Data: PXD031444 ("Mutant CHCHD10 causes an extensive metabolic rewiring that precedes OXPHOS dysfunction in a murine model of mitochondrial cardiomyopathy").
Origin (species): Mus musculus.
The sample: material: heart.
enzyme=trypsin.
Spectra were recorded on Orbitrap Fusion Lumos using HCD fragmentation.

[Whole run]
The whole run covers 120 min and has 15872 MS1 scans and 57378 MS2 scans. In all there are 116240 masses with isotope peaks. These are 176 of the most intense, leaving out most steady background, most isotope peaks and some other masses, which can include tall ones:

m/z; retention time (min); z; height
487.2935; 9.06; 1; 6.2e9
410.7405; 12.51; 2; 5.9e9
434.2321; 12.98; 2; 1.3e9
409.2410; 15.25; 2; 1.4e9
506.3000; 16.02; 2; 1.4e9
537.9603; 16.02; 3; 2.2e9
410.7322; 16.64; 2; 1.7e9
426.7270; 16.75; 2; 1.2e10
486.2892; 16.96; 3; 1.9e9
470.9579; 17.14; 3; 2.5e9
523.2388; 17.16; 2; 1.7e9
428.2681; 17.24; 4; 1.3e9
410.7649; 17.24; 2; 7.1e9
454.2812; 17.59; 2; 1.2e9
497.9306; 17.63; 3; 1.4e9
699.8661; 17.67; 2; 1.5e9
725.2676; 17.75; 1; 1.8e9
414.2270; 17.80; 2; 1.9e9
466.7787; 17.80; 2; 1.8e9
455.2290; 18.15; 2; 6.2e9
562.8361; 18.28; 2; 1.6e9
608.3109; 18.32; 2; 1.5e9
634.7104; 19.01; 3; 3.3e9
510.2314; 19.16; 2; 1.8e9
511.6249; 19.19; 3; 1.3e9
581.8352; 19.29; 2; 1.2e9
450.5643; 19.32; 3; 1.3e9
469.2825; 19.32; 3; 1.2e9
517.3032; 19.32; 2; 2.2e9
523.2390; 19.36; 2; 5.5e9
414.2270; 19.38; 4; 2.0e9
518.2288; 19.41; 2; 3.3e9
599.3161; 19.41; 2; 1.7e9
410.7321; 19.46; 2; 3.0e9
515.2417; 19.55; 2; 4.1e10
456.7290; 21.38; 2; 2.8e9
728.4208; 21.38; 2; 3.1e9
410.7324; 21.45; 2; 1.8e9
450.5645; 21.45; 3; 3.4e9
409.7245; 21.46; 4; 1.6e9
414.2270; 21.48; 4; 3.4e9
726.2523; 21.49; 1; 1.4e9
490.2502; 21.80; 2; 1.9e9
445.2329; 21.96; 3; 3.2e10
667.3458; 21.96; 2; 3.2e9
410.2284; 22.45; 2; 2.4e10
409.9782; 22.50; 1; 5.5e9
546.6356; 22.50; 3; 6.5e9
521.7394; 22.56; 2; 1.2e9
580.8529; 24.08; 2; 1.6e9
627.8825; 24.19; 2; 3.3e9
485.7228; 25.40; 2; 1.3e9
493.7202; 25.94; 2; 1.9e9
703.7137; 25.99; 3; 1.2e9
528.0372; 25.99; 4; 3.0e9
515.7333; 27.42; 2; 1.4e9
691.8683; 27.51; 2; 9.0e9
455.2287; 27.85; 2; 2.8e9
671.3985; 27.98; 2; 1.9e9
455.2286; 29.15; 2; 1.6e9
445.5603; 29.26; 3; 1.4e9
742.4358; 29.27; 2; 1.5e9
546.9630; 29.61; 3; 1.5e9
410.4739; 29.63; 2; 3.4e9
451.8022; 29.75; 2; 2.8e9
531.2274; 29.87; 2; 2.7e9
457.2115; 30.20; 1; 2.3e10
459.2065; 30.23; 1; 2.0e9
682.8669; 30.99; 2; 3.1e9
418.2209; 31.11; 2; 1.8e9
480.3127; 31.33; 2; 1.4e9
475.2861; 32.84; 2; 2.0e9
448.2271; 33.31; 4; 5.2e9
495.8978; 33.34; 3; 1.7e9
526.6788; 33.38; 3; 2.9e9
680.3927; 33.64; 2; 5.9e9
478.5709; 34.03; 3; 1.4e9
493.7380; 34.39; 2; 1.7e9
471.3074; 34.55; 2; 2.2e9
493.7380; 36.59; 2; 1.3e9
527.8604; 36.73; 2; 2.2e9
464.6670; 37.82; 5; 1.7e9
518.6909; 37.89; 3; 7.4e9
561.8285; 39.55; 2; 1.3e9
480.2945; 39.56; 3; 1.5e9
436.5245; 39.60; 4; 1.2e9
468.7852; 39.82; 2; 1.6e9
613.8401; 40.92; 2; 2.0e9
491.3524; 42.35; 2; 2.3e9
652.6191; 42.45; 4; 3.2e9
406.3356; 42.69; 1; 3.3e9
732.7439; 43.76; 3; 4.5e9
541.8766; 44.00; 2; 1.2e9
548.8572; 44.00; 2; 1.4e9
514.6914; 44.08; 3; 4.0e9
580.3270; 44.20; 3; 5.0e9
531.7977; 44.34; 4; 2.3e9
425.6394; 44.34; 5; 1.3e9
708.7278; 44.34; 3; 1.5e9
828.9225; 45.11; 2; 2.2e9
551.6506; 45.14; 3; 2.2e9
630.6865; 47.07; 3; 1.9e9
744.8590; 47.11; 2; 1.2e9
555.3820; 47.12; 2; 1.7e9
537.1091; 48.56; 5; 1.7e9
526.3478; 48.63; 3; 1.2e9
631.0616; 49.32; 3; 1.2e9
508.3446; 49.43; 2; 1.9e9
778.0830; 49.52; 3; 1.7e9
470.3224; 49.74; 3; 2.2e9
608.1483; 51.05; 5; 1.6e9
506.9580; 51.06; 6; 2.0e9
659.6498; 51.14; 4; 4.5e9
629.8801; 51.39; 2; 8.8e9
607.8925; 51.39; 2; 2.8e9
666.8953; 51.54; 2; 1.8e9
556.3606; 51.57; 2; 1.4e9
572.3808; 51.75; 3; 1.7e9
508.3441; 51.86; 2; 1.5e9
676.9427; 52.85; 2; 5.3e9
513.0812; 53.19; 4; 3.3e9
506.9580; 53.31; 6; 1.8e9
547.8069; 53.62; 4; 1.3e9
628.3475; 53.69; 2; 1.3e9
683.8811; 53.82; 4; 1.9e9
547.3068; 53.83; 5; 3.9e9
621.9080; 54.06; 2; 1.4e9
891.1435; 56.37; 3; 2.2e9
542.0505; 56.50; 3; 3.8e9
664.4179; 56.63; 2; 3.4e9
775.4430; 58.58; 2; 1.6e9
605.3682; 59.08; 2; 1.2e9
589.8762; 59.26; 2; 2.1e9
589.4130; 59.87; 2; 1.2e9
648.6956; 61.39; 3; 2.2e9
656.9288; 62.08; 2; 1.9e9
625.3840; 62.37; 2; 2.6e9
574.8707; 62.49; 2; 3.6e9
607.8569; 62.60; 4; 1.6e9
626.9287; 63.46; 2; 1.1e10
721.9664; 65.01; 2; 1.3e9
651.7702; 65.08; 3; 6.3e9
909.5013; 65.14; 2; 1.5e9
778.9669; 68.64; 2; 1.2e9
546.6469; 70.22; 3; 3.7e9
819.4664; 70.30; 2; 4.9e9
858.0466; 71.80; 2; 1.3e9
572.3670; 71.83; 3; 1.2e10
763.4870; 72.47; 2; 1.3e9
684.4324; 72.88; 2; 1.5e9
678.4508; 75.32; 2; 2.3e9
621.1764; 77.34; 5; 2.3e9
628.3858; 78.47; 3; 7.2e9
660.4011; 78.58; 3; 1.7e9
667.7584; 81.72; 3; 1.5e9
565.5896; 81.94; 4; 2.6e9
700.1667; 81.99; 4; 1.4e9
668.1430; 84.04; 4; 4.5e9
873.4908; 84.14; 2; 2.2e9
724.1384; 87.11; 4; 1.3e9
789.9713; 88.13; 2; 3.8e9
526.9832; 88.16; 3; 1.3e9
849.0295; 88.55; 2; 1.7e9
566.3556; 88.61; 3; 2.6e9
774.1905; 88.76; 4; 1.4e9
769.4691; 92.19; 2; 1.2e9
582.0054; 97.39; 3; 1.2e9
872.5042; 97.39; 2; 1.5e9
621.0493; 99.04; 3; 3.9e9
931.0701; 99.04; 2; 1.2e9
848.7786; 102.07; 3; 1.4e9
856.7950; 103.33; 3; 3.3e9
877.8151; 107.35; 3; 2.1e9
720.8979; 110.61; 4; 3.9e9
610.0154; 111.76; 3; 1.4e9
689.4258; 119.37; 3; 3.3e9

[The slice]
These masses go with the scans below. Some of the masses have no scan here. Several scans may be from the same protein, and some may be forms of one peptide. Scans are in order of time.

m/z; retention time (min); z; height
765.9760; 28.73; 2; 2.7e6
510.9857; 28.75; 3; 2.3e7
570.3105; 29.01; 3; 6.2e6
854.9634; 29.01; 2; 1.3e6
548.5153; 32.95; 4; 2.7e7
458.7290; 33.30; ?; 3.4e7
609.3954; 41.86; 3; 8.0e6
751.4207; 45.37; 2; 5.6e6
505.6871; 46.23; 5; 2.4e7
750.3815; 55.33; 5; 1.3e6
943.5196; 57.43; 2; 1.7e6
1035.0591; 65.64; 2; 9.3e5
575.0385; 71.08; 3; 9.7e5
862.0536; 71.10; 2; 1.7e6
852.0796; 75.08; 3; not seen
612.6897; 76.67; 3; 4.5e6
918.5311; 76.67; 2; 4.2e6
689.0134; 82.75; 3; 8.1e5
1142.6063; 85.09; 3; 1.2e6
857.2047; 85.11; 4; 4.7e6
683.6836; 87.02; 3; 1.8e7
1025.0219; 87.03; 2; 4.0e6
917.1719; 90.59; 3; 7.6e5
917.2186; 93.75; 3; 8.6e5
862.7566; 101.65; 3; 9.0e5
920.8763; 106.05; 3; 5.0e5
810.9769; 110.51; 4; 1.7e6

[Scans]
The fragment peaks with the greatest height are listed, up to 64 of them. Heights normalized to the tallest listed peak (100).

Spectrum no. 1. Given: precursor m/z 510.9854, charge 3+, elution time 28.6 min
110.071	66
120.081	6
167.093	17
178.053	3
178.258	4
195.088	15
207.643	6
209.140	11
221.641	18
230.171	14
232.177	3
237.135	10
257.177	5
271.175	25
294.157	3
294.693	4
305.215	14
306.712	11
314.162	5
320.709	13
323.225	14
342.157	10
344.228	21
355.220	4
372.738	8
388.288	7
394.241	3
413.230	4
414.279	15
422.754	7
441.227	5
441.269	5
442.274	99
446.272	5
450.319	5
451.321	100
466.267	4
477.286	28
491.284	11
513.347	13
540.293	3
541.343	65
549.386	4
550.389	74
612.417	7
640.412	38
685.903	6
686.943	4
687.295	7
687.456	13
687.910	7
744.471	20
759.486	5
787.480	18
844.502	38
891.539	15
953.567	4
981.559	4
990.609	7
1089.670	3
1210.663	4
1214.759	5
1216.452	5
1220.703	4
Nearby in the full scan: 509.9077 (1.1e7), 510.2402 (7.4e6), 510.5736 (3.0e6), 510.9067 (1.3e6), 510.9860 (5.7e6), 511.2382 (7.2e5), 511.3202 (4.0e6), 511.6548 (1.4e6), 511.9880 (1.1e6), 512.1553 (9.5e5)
Proposed sequence: [TMTpro]-HVVFGHVK[TMTpro] - 99%
Protein: Peptidyl-prolyl cis-trans isomerase F, mitochondrial (Ppif, Q99KR7)
Fragment assignments:
mz,ion
451.321,y1
442.274,b1
550.389,y2
110.071,imm(H)
541.343,b2
844.502,b5
640.412,b3
271.175,b2^2
344.228,y3^2
744.471,y4
221.641,b1^2
787.480,b4
167.093,internal-GH-CO
891.539,y5
195.088,internal-GH
414.279,a1
305.215,intact tag
513.347,a2
320.709,b3^2
209.140,internal-HV-CO
491.284,b6^2
342.157,internal-FGH
237.135,internal-HV
372.738,y4^2
612.417,a3
422.754,b5^2
990.609,y6
120.081,imm(F)
759.486,a4
446.272,y5^2
441.227,internal-VFGH
981.559,b6
953.567,a6
394.241,b4^2
294.157,internal-GHV
1089.670,y7

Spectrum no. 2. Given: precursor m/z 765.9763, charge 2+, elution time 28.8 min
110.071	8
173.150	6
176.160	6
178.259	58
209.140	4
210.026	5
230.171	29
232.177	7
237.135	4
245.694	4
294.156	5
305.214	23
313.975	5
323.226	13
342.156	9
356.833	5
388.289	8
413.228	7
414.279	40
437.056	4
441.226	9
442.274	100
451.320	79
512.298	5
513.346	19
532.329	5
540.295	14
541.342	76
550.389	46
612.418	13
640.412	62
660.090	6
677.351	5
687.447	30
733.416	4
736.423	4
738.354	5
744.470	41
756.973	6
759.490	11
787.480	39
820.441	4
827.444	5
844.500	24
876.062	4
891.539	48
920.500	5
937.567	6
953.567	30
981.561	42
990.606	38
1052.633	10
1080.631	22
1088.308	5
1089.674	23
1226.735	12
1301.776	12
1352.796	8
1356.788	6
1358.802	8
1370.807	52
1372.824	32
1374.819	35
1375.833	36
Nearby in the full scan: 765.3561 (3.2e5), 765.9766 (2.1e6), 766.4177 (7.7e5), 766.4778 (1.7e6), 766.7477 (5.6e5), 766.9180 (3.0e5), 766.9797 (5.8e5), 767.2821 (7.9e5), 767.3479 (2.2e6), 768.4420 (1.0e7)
Same neutral mass as scan 1, in a different charge state and at about the same time. Shared peaks include that scan's b5, b6, y1, y2, y4, y5, y6 and y7.
Proposed sequence: [TMTpro]-HVVFGHVK[TMTpro] - 99%
Protein: Peptidyl-prolyl cis-trans isomerase F, mitochondrial (Ppif, Q99KR7)
Fragment assignments:
mz,ion
442.274,b1
451.320,y1
541.342,b2
640.412,b3
891.539,y5
550.389,y2
981.561,b6
744.470,y4
414.279,a1
787.480,b4
990.606,y6
953.567,a6
687.447,y3
844.500,b5
1089.674,y7
305.214,intact tag
1080.631,b7
513.346,a2
612.418,a3
759.490,a4
1052.633,a7
342.156,internal-FGH
441.226,internal-VFGH
110.071,imm(H)
756.973,precursor-H2O^2
294.156,internal-GHV
237.135,internal-HV
209.140,internal-HV-CO

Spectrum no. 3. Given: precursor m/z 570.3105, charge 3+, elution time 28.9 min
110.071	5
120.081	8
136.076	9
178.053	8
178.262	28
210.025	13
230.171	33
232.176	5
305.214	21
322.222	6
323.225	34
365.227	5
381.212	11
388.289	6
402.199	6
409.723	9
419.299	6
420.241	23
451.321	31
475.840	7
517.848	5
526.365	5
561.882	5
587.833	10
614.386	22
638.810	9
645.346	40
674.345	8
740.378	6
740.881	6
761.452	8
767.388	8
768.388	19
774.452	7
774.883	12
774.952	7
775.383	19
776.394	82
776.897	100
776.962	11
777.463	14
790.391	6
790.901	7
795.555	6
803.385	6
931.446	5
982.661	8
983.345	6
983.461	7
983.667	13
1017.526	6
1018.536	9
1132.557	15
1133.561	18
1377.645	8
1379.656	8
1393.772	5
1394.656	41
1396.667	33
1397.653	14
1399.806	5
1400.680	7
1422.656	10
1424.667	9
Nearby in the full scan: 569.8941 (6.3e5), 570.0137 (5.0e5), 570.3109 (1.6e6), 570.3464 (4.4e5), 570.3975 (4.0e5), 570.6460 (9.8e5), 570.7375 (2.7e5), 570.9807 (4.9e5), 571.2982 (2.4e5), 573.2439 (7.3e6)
Proposed sequence: [TMTpro]-DDREQFYK[TMTpro] - 99%
Protein: Ubiquitin-conjugating enzyme E2 G2 (Ube2g2, P60605)
Fragment assignments:
mz,ion
645.346,y7^2
451.321,y1
420.241,b1
614.386,y2
305.214,intact tag
587.833,y6^2
136.076,imm(Y)
674.345,b3-NH3
120.081,imm(F)
761.452,y3
402.199,b4-NH3^2
803.385,b4-NH3
931.446,b5-NH3

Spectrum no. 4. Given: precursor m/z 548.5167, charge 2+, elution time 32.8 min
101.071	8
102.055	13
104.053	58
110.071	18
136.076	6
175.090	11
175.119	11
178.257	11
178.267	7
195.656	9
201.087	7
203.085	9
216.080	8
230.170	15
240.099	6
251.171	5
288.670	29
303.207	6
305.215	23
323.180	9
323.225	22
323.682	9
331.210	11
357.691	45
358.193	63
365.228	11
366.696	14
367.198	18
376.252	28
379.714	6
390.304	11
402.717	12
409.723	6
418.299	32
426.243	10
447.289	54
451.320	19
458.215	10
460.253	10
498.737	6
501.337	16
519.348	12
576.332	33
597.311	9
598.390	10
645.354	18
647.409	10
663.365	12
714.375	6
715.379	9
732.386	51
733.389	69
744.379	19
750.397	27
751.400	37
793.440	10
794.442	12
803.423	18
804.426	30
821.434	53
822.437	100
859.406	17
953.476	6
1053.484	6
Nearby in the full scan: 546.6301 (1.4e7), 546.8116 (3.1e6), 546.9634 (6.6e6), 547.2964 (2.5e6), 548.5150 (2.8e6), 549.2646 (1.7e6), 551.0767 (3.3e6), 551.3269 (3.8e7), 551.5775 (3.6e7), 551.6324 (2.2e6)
Proposed sequence: no peptide assigned

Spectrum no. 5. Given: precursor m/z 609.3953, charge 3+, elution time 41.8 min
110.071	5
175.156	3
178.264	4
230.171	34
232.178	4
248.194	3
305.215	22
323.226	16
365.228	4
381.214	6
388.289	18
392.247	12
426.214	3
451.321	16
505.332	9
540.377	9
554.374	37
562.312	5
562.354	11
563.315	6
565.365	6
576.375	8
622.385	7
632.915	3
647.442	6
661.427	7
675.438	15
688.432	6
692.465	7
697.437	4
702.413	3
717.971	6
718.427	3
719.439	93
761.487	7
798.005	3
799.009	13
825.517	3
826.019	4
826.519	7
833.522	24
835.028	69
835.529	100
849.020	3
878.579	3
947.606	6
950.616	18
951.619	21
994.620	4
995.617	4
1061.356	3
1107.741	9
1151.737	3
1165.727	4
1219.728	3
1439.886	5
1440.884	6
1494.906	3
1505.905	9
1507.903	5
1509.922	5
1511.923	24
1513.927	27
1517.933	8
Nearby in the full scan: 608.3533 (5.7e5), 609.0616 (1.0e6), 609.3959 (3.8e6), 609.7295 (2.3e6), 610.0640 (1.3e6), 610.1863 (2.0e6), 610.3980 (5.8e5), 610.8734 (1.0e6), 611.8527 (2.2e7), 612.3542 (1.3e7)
Proposed sequence: [TMTpro]-SLGLK[TMTpro]PGNK[TMTpro] - 99%
Protein: Eukaryotic translation elongation factor 1 epsilon-1 (Eef1e1, Q9D1M4)
Fragment assignments:
mz,ion
719.439,y4
554.374,b5^2
305.215,intact tag
451.321,y1
675.438,b4
392.247,b1
562.354,b3
1107.741,b5
505.332,b2
576.375,y5^2
661.427,y7^2
622.385,y3
688.432,b8^2
717.971,y8^2
565.365,y2
647.442,a4
632.915,y6^2
1151.737,y5
702.413,y4-NH3

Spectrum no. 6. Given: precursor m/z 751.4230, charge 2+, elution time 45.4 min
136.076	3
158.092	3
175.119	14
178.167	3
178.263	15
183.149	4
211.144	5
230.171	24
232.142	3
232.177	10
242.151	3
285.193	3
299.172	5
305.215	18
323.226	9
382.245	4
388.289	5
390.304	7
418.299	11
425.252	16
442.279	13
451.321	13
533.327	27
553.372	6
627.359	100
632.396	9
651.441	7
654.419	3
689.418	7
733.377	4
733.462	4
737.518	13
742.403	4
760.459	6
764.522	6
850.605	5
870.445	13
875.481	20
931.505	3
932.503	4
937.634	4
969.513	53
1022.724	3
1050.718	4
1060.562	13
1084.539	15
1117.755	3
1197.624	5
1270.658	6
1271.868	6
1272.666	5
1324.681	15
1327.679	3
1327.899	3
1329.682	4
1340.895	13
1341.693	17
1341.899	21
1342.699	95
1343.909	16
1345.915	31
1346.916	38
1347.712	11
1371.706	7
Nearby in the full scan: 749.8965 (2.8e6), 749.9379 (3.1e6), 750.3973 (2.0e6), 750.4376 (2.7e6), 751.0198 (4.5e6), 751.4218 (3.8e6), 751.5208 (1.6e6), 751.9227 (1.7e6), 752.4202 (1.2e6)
Proposed sequence: [TMTpro]-LDVGADGQPLGR - 99%
Protein: Peptidyl-prolyl cis-trans isomerase F, mitochondrial (Ppif, Q99KR7)
Fragment assignments:
mz,ion
627.359,y6
969.513,y10
533.327,b2
875.481,b6
305.215,intact tag
425.252,y4-NH3
1084.539,y11
175.119,y1
870.445,y9
442.279,y4
1060.562,b8
418.299,b1
632.396,b3
390.304,a1
689.418,b4
760.459,b5
211.144,internal-PL
183.149,internal-PL-CO
932.503,b7
158.092,y1-NH3
232.142,y2

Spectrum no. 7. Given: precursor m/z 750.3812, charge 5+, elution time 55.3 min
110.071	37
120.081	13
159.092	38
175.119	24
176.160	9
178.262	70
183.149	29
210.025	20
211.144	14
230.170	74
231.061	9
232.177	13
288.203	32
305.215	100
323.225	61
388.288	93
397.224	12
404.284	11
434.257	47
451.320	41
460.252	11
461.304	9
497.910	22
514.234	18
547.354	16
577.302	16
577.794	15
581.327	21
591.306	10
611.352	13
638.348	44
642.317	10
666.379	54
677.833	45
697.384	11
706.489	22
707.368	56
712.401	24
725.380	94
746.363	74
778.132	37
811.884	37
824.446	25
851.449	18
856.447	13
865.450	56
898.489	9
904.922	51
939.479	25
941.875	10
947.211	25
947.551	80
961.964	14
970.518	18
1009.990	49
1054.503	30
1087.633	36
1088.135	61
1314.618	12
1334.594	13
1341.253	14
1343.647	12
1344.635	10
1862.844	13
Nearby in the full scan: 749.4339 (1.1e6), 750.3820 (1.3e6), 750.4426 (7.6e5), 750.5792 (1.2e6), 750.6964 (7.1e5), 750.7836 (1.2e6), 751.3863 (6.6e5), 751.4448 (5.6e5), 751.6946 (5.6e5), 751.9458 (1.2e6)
Proposed sequence: [TMTpro]-EFGSVDDENK[TMTpro]PIWMHAEEREEC[Carbamidomethyl]K[TMTpro] - 99%
Protein: Kinesin light chain 1 (Klc1, O88447)
Fragment assignments:
mz,ion
305.215,intact tag
725.380,b4
746.363,y9^2
707.368,b4-H2O
865.450,b10^2
904.922,y11^2
1009.990,y13^2
434.257,b1
677.833,y8^2
638.348,b3
451.320,y1
159.092,imm(W)
110.071,imm(H)
811.884,y10^2
1054.503,b7
183.149,internal-PI-CO
824.446,b5
939.479,b6
497.910,y9^3
581.327,b2
970.518,b12^2
547.354,internal-NK[TMTpro]
577.794,y6^2
211.144,internal-PI
611.352,y2
120.081,imm(F)
856.447,b10-H2O^2
397.224,internal-PIW
697.384,a4
642.317,y7^2
231.061,internal-DD

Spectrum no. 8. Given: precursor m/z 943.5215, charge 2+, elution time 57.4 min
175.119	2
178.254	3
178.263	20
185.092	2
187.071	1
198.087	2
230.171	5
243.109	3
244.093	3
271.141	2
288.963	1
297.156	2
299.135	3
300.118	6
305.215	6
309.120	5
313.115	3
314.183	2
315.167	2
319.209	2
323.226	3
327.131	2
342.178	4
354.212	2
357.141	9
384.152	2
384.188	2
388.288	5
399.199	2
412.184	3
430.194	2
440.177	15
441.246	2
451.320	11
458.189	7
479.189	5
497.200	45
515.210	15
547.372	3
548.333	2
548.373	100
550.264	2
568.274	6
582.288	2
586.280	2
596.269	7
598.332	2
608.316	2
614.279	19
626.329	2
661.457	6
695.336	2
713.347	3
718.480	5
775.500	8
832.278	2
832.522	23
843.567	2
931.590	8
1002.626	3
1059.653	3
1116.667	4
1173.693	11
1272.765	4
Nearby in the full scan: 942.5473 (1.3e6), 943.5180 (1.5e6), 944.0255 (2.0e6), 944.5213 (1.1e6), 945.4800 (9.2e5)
Proposed sequence: [Acetyl]-AADGTGVVGGGAVGGGLPK[TMTpro] - 99%
Protein: Choline/ethanolamine kinase (Chkb, O55229)
Fragment assignments:
mz,ion
548.373,y2
497.200,b6-H2O
832.522,y6
614.279,b7
515.210,b6
440.177,b5-H2O
451.320,y1
1173.693,y11
357.141,b4
931.590,y7
775.500,y5
458.189,b5
596.269,b7-H2O
300.118,b3
305.215,intact tag
661.457,y3
718.480,y4
1116.667,y10
1272.765,y12
243.109,internal-GGGA
713.347,b8
244.093,internal-ADG
1002.626,y8
1059.653,y9
315.167,internal-GTGV
586.280,a7
430.194,a5
185.092,b2
695.336,b8-H2O
271.141,internal-VGGG
187.071,internal-AD

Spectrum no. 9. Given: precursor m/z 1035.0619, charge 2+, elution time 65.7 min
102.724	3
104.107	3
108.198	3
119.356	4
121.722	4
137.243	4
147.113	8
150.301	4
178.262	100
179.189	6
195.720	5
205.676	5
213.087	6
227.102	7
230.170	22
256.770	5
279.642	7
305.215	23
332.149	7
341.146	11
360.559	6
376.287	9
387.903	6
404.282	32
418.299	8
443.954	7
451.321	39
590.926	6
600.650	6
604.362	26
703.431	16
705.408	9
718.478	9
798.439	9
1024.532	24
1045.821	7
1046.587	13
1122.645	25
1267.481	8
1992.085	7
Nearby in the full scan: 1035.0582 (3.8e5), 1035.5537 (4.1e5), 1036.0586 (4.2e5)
Proposed sequence: [TMTpro]-VAEVLNDPESMEK[TMTpro] - 99%
Protein: Kinesin light chain 1 (Klc1, O88447)
Fragment assignments:
mz,ion
451.321,y1
404.282,b1
604.362,b3
1024.532,y6
305.215,intact tag
703.431,b4
376.287,a1
798.439,y4

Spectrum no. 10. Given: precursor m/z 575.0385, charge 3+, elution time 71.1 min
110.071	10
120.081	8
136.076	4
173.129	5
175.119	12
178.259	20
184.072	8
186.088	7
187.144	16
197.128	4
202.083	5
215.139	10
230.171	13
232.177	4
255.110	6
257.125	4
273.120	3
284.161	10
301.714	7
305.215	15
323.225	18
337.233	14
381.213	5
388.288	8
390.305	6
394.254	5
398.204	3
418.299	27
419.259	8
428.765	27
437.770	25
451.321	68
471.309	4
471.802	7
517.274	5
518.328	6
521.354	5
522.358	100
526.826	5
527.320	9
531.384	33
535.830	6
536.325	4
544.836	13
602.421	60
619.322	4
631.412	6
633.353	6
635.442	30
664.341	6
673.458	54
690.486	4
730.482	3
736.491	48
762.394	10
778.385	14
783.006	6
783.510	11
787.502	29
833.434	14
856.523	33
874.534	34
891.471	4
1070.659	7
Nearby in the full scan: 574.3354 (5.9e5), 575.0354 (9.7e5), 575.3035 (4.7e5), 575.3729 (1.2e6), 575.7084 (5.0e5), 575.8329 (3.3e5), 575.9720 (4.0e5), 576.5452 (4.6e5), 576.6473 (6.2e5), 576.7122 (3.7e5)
Proposed sequence: [TMTpro]-IIAANSITLAK[TMTpro] - 99%
Protein: Inositol monophosphatase 1 (Impa1, O55023)
Fragment assignments:
mz,ion
522.358,y2
451.321,y1
602.421,b3
673.458,b4
736.491,y4
874.534,b6
856.523,b6-H2O
531.384,b2
635.442,y3
787.502,b5
418.299,b1
187.144,internal-IT-CO
305.215,intact tag
215.139,internal-IT
184.072,internal-NS-H2O
1070.659,b8-H2O
186.088,internal-AN
390.305,a1
255.110,internal-ANS-H2O
202.083,internal-NS
197.128,internal-IT-H2O
257.125,internal-AAN
273.120,internal-ANS

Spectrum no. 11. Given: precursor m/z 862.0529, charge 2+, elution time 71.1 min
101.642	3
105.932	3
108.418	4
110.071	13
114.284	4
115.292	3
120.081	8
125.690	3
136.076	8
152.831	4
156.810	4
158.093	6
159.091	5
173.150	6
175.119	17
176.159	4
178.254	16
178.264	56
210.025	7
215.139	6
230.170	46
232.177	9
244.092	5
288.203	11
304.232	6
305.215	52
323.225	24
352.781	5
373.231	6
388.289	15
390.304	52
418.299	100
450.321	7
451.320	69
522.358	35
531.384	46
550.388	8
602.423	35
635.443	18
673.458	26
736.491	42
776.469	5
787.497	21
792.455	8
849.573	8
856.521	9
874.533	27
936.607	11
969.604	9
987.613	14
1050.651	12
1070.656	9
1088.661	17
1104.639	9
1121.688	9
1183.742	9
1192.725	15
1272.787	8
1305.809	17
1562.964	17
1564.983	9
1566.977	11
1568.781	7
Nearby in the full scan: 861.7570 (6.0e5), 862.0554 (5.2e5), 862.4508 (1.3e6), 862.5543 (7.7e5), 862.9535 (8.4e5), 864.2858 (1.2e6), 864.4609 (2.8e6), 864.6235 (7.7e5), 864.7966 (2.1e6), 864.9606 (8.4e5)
The same neutral mass as scan 10, in a different charge state and at about the same time. The peaks in common include that scan's b3, b4, b5, b6, y1, y2, y3 and y4.
Proposed sequence: [TMTpro]-IIAANSITLAK[TMTpro] - 99%
Protein: Inositol monophosphatase 1 (Impa1, O55023)
Fragment assignments:
mz,ion
418.299,b1
451.320,y1
390.304,a1
305.215,intact tag
531.384,b2
736.491,y4
602.423,b3
522.358,y2
874.533,b6
673.458,b4
787.497,b5
635.443,y3
1305.809,y10
1088.661,b8
1192.725,y9
987.613,b7
1050.651,y7
936.607,y6
969.604,b7-H2O
1183.742,b9-H2O
1121.688,y8
856.521,b6-H2O
1070.656,b8-H2O
1272.787,b10
849.573,y5
215.139,internal-IT

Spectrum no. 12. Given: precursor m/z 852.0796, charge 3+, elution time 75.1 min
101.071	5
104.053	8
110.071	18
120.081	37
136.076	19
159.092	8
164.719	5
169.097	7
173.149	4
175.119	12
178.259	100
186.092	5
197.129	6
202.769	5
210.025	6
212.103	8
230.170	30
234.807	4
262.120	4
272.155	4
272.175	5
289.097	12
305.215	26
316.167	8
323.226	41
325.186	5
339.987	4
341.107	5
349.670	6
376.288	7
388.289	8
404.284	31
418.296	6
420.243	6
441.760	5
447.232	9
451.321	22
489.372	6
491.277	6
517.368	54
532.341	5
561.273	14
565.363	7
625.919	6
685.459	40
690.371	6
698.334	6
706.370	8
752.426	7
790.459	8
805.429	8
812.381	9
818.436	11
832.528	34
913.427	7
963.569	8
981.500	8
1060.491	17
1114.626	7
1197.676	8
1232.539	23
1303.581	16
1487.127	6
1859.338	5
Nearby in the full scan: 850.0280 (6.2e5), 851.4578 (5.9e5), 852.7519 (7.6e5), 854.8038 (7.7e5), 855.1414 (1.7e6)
Proposed sequence: [TMTpro]-VIPAFMC[Carbamidomethyl]QAGDFTNHNGTGGR - 99%
Protein: Peptidyl-prolyl cis-trans isomerase F, mitochondrial (Ppif, Q99KR7)
Fragment assignments:
mz,ion
517.368,b2
685.459,b4
120.081,imm(F)
832.528,b5
404.284,b1
305.215,intact tag
1232.539,y12
110.071,imm(H)
1060.491,y10
1303.581,y13
561.273,y6
175.119,y1
289.097,internal-C[Carbamidomethyl]Q
812.381,y8
447.232,y5
316.167,internal-PAF
963.569,b6
104.053,imm(M)
913.427,y9
169.097,internal-PA
376.288,a1
349.670,y7^2
489.372,a2
698.334,y7
101.071,imm(Q)

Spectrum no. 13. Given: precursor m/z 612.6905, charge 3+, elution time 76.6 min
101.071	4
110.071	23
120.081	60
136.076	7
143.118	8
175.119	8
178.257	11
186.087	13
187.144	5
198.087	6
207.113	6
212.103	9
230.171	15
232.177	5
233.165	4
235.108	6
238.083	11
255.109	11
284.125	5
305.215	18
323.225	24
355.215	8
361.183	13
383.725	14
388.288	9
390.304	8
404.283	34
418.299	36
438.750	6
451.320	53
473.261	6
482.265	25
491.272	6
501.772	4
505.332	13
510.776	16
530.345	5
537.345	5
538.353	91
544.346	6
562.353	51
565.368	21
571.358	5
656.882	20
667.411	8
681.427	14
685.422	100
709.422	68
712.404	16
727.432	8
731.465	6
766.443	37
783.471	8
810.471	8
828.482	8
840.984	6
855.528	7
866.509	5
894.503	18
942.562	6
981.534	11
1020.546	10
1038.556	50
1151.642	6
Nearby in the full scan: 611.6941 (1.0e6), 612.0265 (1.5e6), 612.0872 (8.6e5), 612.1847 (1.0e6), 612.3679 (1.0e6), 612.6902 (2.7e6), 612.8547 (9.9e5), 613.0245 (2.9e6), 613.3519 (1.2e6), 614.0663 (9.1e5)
Proposed sequence: [TMTpro]-LSGFGQSGIFSK[TMTpro] - 99%
Protein: Alpha-methylacyl-CoA racemase (Amacr, O09174)
Fragment assignments:
mz,ion
685.422,y3
538.353,y2
709.422,b4
120.081,imm(F)
451.320,y1
562.353,b3
1038.556,b8
766.443,b5
418.299,b1
894.503,b6
305.215,intact tag
681.427,a4
505.332,b2
186.087,internal-GQ
981.534,b7
1020.546,b8-H2O
390.304,a1
667.411,y3-H2O
855.528,y5
235.108,internal-FS
207.113,internal-FS-CO
544.346,b3-H2O
1151.642,b9
942.562,y6
866.509,a6
101.071,imm(Q)

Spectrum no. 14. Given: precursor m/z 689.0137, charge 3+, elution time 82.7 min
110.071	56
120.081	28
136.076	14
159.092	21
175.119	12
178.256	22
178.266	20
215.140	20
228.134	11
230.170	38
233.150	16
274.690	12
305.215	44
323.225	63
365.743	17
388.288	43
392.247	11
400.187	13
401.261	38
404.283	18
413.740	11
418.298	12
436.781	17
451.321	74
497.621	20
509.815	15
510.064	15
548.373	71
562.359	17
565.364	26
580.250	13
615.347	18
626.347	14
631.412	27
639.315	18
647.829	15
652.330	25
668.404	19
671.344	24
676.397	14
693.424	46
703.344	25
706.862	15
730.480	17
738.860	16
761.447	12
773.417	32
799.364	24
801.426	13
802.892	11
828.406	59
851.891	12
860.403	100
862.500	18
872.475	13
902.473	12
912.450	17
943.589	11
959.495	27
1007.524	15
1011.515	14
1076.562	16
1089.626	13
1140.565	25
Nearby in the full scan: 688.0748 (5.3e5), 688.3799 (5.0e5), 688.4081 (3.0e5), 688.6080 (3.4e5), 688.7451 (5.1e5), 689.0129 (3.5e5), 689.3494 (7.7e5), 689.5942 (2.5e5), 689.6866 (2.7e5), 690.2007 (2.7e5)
Proposed sequence: [TMTpro]-SMEM[Oxidation]LVEHQAQDILT - 98%
Protein: 26S proteasome non-ATPase regulatory subunit 13 (Psmd13, Q9WVJ2)
Fragment assignments:
mz,ion
860.403,b12^2
110.071,imm(H)
305.215,intact tag
1140.565,b7
652.330,b3
703.344,b9^2
799.364,b4
215.140,y2-H2O
639.315,b8^2
912.450,b5
738.860,b10^2
1076.562,b7-CH4SO
233.150,y2
1011.515,b6
851.891,b12-NH3^2
802.892,b11^2
392.247,b1
Probably co-isolated: [TMTpro]-YFWTGLSDVQNK[TMTpro] (3+), giving y1 451.321, y2 565.364, b2 615.347, y3 693.424, b3 801.426, b4 902.473, b5 959.495

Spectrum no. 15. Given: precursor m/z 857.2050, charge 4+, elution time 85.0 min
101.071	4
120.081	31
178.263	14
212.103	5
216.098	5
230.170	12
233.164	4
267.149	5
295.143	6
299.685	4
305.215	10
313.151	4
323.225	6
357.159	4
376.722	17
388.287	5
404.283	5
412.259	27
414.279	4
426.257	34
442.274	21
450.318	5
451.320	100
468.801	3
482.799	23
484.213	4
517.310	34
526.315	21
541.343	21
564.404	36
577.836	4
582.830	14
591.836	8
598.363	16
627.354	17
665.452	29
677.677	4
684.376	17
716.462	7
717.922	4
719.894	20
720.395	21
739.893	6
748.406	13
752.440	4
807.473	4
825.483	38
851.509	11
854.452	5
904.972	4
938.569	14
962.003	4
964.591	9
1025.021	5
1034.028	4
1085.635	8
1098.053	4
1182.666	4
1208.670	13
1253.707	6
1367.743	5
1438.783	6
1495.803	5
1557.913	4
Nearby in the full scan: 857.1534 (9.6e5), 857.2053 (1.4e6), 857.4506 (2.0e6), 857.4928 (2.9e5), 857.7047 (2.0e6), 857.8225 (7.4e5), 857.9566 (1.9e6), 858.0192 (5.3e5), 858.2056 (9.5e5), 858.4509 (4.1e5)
Proposed sequence: [TMTpro]-HVGPGVLSMANAGPNTNGSQFFIC[Carbamidomethyl]TIK[TMTpro] - 99%
Protein: Peptidyl-prolyl cis-trans isomerase F, mitochondrial (Ppif, Q99KR7)
Fragment assignments:
mz,ion
451.320,y1
825.483,y4
564.404,y2
517.310,b8-H2O^2
426.257,b6^2
120.081,imm(F)
665.452,y3
482.799,b7^2
720.395,b12^2 13C
541.343,b2
442.274,b1
526.315,b8^2
719.894,b12^2
684.376,b11^2
627.354,b10^2
376.722,b5^2
598.363,b3
582.830,b9-H2O^2
938.569,y5
748.406,b13^2
851.509,b6
305.215,intact tag
964.591,b7
1085.635,y6
591.836,b9^2
739.893,b13-NH3^2
1438.783,b12
1253.707,b10
295.143,internal-FF
1367.743,b11
267.149,internal-FF-CO
212.103,internal-PN
216.098,internal-NT
1495.803,b13
1025.021,b19-NH3^2
313.151,internal-PNT
299.685,b3^2
101.071,imm(Q)
484.213,internal-PNTNG
414.279,a1
752.440,b5
807.473,y4-H2O
1182.666,b9

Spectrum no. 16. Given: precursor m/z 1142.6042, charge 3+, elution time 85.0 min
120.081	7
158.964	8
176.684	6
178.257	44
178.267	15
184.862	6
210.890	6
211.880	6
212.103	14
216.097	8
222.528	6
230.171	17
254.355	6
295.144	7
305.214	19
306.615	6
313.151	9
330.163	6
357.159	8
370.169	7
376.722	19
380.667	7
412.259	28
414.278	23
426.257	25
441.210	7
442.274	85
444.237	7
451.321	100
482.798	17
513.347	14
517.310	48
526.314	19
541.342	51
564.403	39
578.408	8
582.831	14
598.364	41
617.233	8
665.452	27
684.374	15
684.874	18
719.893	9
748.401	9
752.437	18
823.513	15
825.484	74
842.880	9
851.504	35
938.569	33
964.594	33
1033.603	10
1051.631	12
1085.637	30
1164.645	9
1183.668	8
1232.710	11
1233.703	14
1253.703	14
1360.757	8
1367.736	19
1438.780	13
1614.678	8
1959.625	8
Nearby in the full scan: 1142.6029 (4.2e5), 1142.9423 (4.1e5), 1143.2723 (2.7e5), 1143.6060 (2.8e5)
The same neutral mass as scan 15, at another charge and at about the same time. The peaks in common include scan 15's b12^2, b13^2, y1, y2, y3, y4, y5 and y6.
Proposed sequence: [TMTpro]-HVGPGVLSMANAGPNTNGSQFFIC[Carbamidomethyl]TIK[TMTpro] - 99%
Protein: Peptidyl-prolyl cis-trans isomerase F, mitochondrial (Ppif, Q99KR7)
Fragment assignments:
mz,ion
451.321,y1
442.274,b1
825.484,y4
541.342,b2
517.310,b8-H2O^2
598.364,b3
564.403,y2
851.504,b6
964.594,b7
938.569,y5
1085.637,y6
665.452,y3
426.257,b6^2
414.278,a1
1367.736,b11
526.314,b8^2
305.214,intact tag
376.722,b5^2
684.874,b11^2 13C
752.437,b5
482.798,b7^2
823.513,a6
684.374,b11^2
212.103,internal-PN
513.347,a2
1233.703,y7 13C
582.831,b9-H2O^2
1253.703,b10
1438.780,b12
1051.631,b8
1232.710,y7
1033.603,b8-H2O
748.401,b13^2
313.151,internal-PNT
1164.645,b9-H2O
719.893,b12^2
216.097,internal-NT
1360.757,y8
120.081,imm(F)
295.144,internal-FF

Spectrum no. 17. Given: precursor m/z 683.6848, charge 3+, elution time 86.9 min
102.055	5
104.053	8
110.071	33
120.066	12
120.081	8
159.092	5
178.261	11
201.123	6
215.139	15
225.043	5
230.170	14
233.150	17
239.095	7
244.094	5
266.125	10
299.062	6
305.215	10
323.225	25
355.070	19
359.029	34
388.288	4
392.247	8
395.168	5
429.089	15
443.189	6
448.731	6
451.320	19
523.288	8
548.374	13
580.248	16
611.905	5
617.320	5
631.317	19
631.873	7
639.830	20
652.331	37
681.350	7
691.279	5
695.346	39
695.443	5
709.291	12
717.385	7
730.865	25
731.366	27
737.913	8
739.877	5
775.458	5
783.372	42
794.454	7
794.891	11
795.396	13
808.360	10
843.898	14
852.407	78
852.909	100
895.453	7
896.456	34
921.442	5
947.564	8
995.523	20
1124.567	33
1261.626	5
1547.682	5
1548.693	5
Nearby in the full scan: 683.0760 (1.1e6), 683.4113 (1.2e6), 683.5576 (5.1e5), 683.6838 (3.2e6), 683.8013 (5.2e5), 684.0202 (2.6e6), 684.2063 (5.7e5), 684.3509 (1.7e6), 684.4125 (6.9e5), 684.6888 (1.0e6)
Against scan 14, the neutral mass is about 15.99 Da lighter. The peaks in common include that scan's b1, b3 and y2. Shifted by that mass, divided by the ion's charge: scan 14's b4 to 783.372, b5 to 896.456, b6 to 995.523, b7 to 1124.567, b8^2 to 631.317.
Proposed sequence: [TMTpro]-SMEMLVEHQAQDILT - 99%
Protein: 26S proteasome non-ATPase regulatory subunit 13 (Psmd13, Q9WVJ2)
Fragment assignments:
mz,ion
852.909,b12^2 13C
852.407,b12^2
783.372,b4
695.346,b9^2
652.331,b3
896.456,b5
1124.567,b7
110.071,imm(H)
731.366,b10^2 13C
730.865,b10^2
995.523,b6
631.317,b8^2
233.150,y2
215.139,y2-H2O
843.898,b12-NH3^2
795.396,b11^2 13C
120.066,y1
794.891,b11^2
305.215,intact tag
266.125,internal-HQ
104.053,imm(M)
392.247,b1
523.288,b2
443.189,internal-QAQD
395.168,internal-EHQ
1261.626,b8
102.055,y1-H2O
244.094,internal-QD

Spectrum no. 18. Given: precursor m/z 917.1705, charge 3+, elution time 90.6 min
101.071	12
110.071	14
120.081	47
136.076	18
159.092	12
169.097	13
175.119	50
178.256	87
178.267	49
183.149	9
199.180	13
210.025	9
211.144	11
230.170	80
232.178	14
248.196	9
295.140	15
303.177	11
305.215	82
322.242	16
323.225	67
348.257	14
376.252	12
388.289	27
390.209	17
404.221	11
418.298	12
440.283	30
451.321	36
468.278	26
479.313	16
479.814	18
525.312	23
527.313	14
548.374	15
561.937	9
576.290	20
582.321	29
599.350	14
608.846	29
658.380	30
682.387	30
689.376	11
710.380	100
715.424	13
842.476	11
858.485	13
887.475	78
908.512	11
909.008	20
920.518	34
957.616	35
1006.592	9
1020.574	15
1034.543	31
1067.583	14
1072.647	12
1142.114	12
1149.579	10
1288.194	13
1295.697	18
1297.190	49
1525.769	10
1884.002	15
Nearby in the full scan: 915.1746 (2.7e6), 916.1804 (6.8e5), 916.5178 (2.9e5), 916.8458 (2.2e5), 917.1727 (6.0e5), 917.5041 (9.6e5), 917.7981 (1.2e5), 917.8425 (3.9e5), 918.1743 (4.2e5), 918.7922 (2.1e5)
Proposed sequence: [TMTpro]-YGGQPLFSEK[TMTpro]FPTLWSGAR - 99%
Protein: Heterogeneous nuclear ribonucleoprotein U-like protein 2 (Hnrnpul2, Q00PI9)
Fragment assignments:
mz,ion
710.380,b4
305.215,intact tag
887.475,y8
175.119,y1
120.081,imm(F)
920.518,b6
1034.543,y9
440.283,a1
682.387,a4
582.321,b3
468.278,b1
576.290,y5
136.076,imm(Y)
390.209,y4
1020.574,y15^2
1067.583,b7
1288.194,b18^2
858.485,b10^2
101.071,imm(Q)
159.092,imm(W)
689.376,y6
303.177,y3
1006.592,internal-PLFSEK[TMTpro]

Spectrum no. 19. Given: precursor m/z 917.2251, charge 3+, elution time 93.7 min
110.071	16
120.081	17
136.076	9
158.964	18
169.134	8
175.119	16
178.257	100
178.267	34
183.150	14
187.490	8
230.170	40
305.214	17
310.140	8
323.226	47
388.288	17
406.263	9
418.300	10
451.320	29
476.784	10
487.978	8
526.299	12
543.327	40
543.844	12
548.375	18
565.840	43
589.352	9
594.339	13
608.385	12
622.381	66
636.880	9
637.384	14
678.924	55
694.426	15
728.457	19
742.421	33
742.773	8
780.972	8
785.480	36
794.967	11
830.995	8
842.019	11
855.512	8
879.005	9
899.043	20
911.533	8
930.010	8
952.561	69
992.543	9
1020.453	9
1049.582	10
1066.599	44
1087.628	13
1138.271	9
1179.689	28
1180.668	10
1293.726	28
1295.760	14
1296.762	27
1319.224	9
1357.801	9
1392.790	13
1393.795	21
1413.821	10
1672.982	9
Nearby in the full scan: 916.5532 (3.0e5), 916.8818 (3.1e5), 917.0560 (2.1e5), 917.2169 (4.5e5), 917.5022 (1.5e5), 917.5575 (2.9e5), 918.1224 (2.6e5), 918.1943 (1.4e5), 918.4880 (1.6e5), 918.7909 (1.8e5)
Proposed sequence: [TMTpro]-TYK[TMTpro]ELLVNLNPIAQPLASR selected as M+1 - 90%
Protein: H/ACA ribonucleoprotein complex subunit 2 (Nhp2, Q9CRB2)
Fragment assignments:
mz,ion
952.561,y9
622.381,b5^2
678.924,b6^2
1066.599,y10
565.840,b4^2
543.327,y5
785.480,b8^2
742.421,y7
1293.726,y12
1179.689,y11
1393.795,y13 13C
899.043,b10^2
728.457,b7^2
305.214,intact tag
175.119,y1
1392.790,y13
526.299,y5-NH3
842.019,b9^2
476.784,y9^2
1049.582,y10-NH3
136.076,imm(Y)
406.263,b1
855.512,y8

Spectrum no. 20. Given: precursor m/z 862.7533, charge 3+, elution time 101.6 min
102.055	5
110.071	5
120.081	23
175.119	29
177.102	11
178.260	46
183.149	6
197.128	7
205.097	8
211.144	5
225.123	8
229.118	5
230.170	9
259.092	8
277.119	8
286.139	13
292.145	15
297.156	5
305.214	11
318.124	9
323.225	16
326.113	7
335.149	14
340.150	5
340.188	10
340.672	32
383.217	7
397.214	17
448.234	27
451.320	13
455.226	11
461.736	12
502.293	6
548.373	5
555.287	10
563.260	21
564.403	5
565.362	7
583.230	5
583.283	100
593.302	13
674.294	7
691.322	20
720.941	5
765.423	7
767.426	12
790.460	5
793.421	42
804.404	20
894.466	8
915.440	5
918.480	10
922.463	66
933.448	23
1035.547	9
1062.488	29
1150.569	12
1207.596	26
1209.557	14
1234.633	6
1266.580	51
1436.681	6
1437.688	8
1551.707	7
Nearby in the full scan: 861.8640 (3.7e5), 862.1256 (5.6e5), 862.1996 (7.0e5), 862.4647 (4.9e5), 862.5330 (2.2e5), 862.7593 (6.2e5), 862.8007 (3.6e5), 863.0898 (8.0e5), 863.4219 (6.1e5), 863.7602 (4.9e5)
Proposed sequence: [TMTpro]-C[Carbamidomethyl]QSLELDGLGFEELQDLC[Carbamidomethyl]R - 75%; or anything else - 25%
Fragment assignments:
mz,ion
922.463,b5
1266.580,y10
793.421,b4
175.119,y1
1062.488,y8
448.234,y3
1207.596,b8
120.081,imm(F)
933.448,y7
563.260,y4
691.322,y5
804.404,y6
335.149,y2
1209.557,y9
593.302,b2
286.139,internal-LDG
1150.569,b7
305.214,intact tag
177.102,internal-GF-CO
318.124,y2-NH3
1035.547,b6
259.092,internal-EE
205.097,internal-GF
277.119,internal-FE
1437.688,y12 13C
894.466,a5
765.423,a4
674.294,y5-NH3
1551.707,y13
1436.681,y12
229.118,internal-LD
915.440,y7-H2O
102.055,imm(E)

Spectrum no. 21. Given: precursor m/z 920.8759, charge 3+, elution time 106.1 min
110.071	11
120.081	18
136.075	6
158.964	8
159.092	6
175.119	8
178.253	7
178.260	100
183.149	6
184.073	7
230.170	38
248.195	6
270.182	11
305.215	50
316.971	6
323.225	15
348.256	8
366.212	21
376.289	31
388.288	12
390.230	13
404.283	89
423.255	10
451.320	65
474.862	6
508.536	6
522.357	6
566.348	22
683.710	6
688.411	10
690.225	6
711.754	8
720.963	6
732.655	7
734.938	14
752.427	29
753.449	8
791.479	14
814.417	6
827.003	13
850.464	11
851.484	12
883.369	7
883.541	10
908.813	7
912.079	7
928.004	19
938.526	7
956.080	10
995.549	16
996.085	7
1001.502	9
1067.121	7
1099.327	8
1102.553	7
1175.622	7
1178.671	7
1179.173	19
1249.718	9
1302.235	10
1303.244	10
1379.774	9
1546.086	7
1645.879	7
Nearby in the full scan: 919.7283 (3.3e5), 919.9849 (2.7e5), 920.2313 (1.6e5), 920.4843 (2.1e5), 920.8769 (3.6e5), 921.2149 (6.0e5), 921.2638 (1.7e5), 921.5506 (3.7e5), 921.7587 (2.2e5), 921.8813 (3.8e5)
Proposed sequence: [TMTpro]-VPFSDK[TMTpro]VSLALGSVWDK[TMTpro] - 99%
Protein: Glucosidase II alpha-subunit (Q9R1N7)
Fragment assignments:
mz,ion
404.283,b1
451.320,y1
305.215,intact tag
376.289,a1
752.427,y3
566.348,y2
1179.173,y16^2
120.081,imm(F)
995.549,y6
791.479,b9^2
734.938,b8^2
827.003,b10^2
850.464,b5
956.080,y12^2
883.541,b11^2
938.526,y5
159.092,imm(W)

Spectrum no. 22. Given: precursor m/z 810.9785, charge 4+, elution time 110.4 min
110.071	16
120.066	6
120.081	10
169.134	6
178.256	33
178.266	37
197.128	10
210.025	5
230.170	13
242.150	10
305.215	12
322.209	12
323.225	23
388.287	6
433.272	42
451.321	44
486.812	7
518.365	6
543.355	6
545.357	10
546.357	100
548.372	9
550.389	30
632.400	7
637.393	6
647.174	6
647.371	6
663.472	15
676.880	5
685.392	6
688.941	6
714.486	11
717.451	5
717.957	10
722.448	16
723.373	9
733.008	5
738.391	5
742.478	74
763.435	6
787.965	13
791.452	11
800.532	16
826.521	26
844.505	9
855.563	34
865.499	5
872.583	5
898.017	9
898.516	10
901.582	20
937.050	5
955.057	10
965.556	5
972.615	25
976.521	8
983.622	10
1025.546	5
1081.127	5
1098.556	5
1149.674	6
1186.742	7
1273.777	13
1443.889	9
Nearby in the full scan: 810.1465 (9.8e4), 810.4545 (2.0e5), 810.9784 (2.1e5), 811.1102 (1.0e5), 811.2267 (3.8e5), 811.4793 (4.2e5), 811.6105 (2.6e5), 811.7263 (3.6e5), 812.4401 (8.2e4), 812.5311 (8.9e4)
Proposed sequence: [TMTpro]-QIPVLQTNNGPSLMGLSTIATHLVK[TMTpro] - 90%
Protein: Eukaryotic translation elongation factor 1 epsilon-1 (Eef1e1, Q9D1M4)
Fragment assignments:
mz,ion
546.357,b2
742.478,b4
451.321,y1
433.272,b1
855.563,b5
550.389,y2
972.615,y6
901.582,y5
800.532,y4
110.071,imm(H)
722.448,y11^2
663.472,y3
787.965,y12^2
1273.777,y9
305.215,intact tag
714.486,a4
242.150,internal-LQ
983.622,b6
197.128,internal-PV
1443.889,y11
844.505,y13^2
1186.742,y8
486.812,y6^2
637.393,y9^2
169.134,internal-PV-CO
543.355,y7^2
518.365,a2

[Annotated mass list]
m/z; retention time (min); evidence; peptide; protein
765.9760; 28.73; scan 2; [TMTpro]-HVVFGHVK[TMTpro]; Ppif
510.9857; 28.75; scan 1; [TMTpro]-HVVFGHVK[TMTpro]; Ppif
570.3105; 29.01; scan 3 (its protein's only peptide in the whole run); [TMTpro]-DDREQFYK[TMTpro]; Ube2g2 (rests on one peptide)
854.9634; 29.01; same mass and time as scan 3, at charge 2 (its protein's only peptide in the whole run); [TMTpro]-DDREQFYK[TMTpro]; Ube2g2 (rests on one peptide)
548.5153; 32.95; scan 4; no label; -
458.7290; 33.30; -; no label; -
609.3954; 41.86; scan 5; [TMTpro]-SLGLK[TMTpro]PGNK[TMTpro]; Eef1e1
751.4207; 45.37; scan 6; [TMTpro]-LDVGADGQPLGR; Ppif
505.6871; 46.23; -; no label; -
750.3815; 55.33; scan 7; [TMTpro]-EFGSVDDENK[TMTpro]PIWMHAEEREEC[Carbamidomethyl]K[TMTpro]; Klc1
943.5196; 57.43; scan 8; [Acetyl]-AADGTGVVGGGAVGGGLPK[TMTpro]; Chkb
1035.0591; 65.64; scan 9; [TMTpro]-VAEVLNDPESMEK[TMTpro]; Klc1
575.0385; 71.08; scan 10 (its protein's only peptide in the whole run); [TMTpro]-IIAANSITLAK[TMTpro]; Impa1 (rests on one peptide)
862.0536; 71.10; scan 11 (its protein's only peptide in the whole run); [TMTpro]-IIAANSITLAK[TMTpro]; Impa1 (rests on one peptide)
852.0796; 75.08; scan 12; [TMTpro]-VIPAFMC[Carbamidomethyl]QAGDFTNHNGTGGR; Ppif
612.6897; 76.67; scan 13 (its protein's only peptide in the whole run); [TMTpro]-LSGFGQSGIFSK[TMTpro]; Amacr (rests on one peptide)
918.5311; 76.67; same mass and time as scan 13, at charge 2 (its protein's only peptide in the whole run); [TMTpro]-LSGFGQSGIFSK[TMTpro]; Amacr (rests on one peptide)
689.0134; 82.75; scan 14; [TMTpro]-SMEM[Oxidation]LVEHQAQDILT; Psmd13
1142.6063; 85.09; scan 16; [TMTpro]-HVGPGVLSMANAGPNTNGSQFFIC[Carbamidomethyl]TIK[TMTpro]; Ppif
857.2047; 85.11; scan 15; [TMTpro]-HVGPGVLSMANAGPNTNGSQFFIC[Carbamidomethyl]TIK[TMTpro]; Ppif
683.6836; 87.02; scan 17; [TMTpro]-SMEMLVEHQAQDILT; Psmd13
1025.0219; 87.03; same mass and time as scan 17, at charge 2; [TMTpro]-SMEMLVEHQAQDILT; Psmd13
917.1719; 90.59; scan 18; [TMTpro]-YGGQPLFSEK[TMTpro]FPTLWSGAR; Hnrnpul2
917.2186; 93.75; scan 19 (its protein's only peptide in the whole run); [TMTpro]-TYK[TMTpro]ELLVNLNPIAQPLASR selected as M+1; Nhp2 (rests on one peptide)
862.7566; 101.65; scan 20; [TMTpro]-C[Carbamidomethyl]QSLELDGLGFEELQDLC[Carbamidomethyl]R (uncertain); -
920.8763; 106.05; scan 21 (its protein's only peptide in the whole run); [TMTpro]-VPFSDK[TMTpro]VSLALGSVWDK[TMTpro]; Glucosidase II alpha-subunit (Q9R1N7) (rests on one peptide)
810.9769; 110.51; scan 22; [TMTpro]-QIPVLQTNNGPSLMGLSTIATHLVK[TMTpro]; Eef1e1

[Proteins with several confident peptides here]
- Scans 1, 2, 6, 12, 15 and 16: 4 peptides of Peptidyl-prolyl cis-trans isomerase F, mitochondrial (Ppif, Q99KR7). These scans cover residues 49-60, 97-117, 133-159 and 167-174 of its 206 residues.
- Scans 5 and 22: 2 peptides of Eukaryotic translation elongation factor 1 epsilon-1 (Eef1e1, Q9D1M4). These scans cover residues 13-21 and 29-53 of its 174 residues.
- Scans 7 and 9: 2 peptides of Kinesin light chain 1 (Klc1, O88447). These scans cover residues 414-436 and 505-517 of its 541 residues.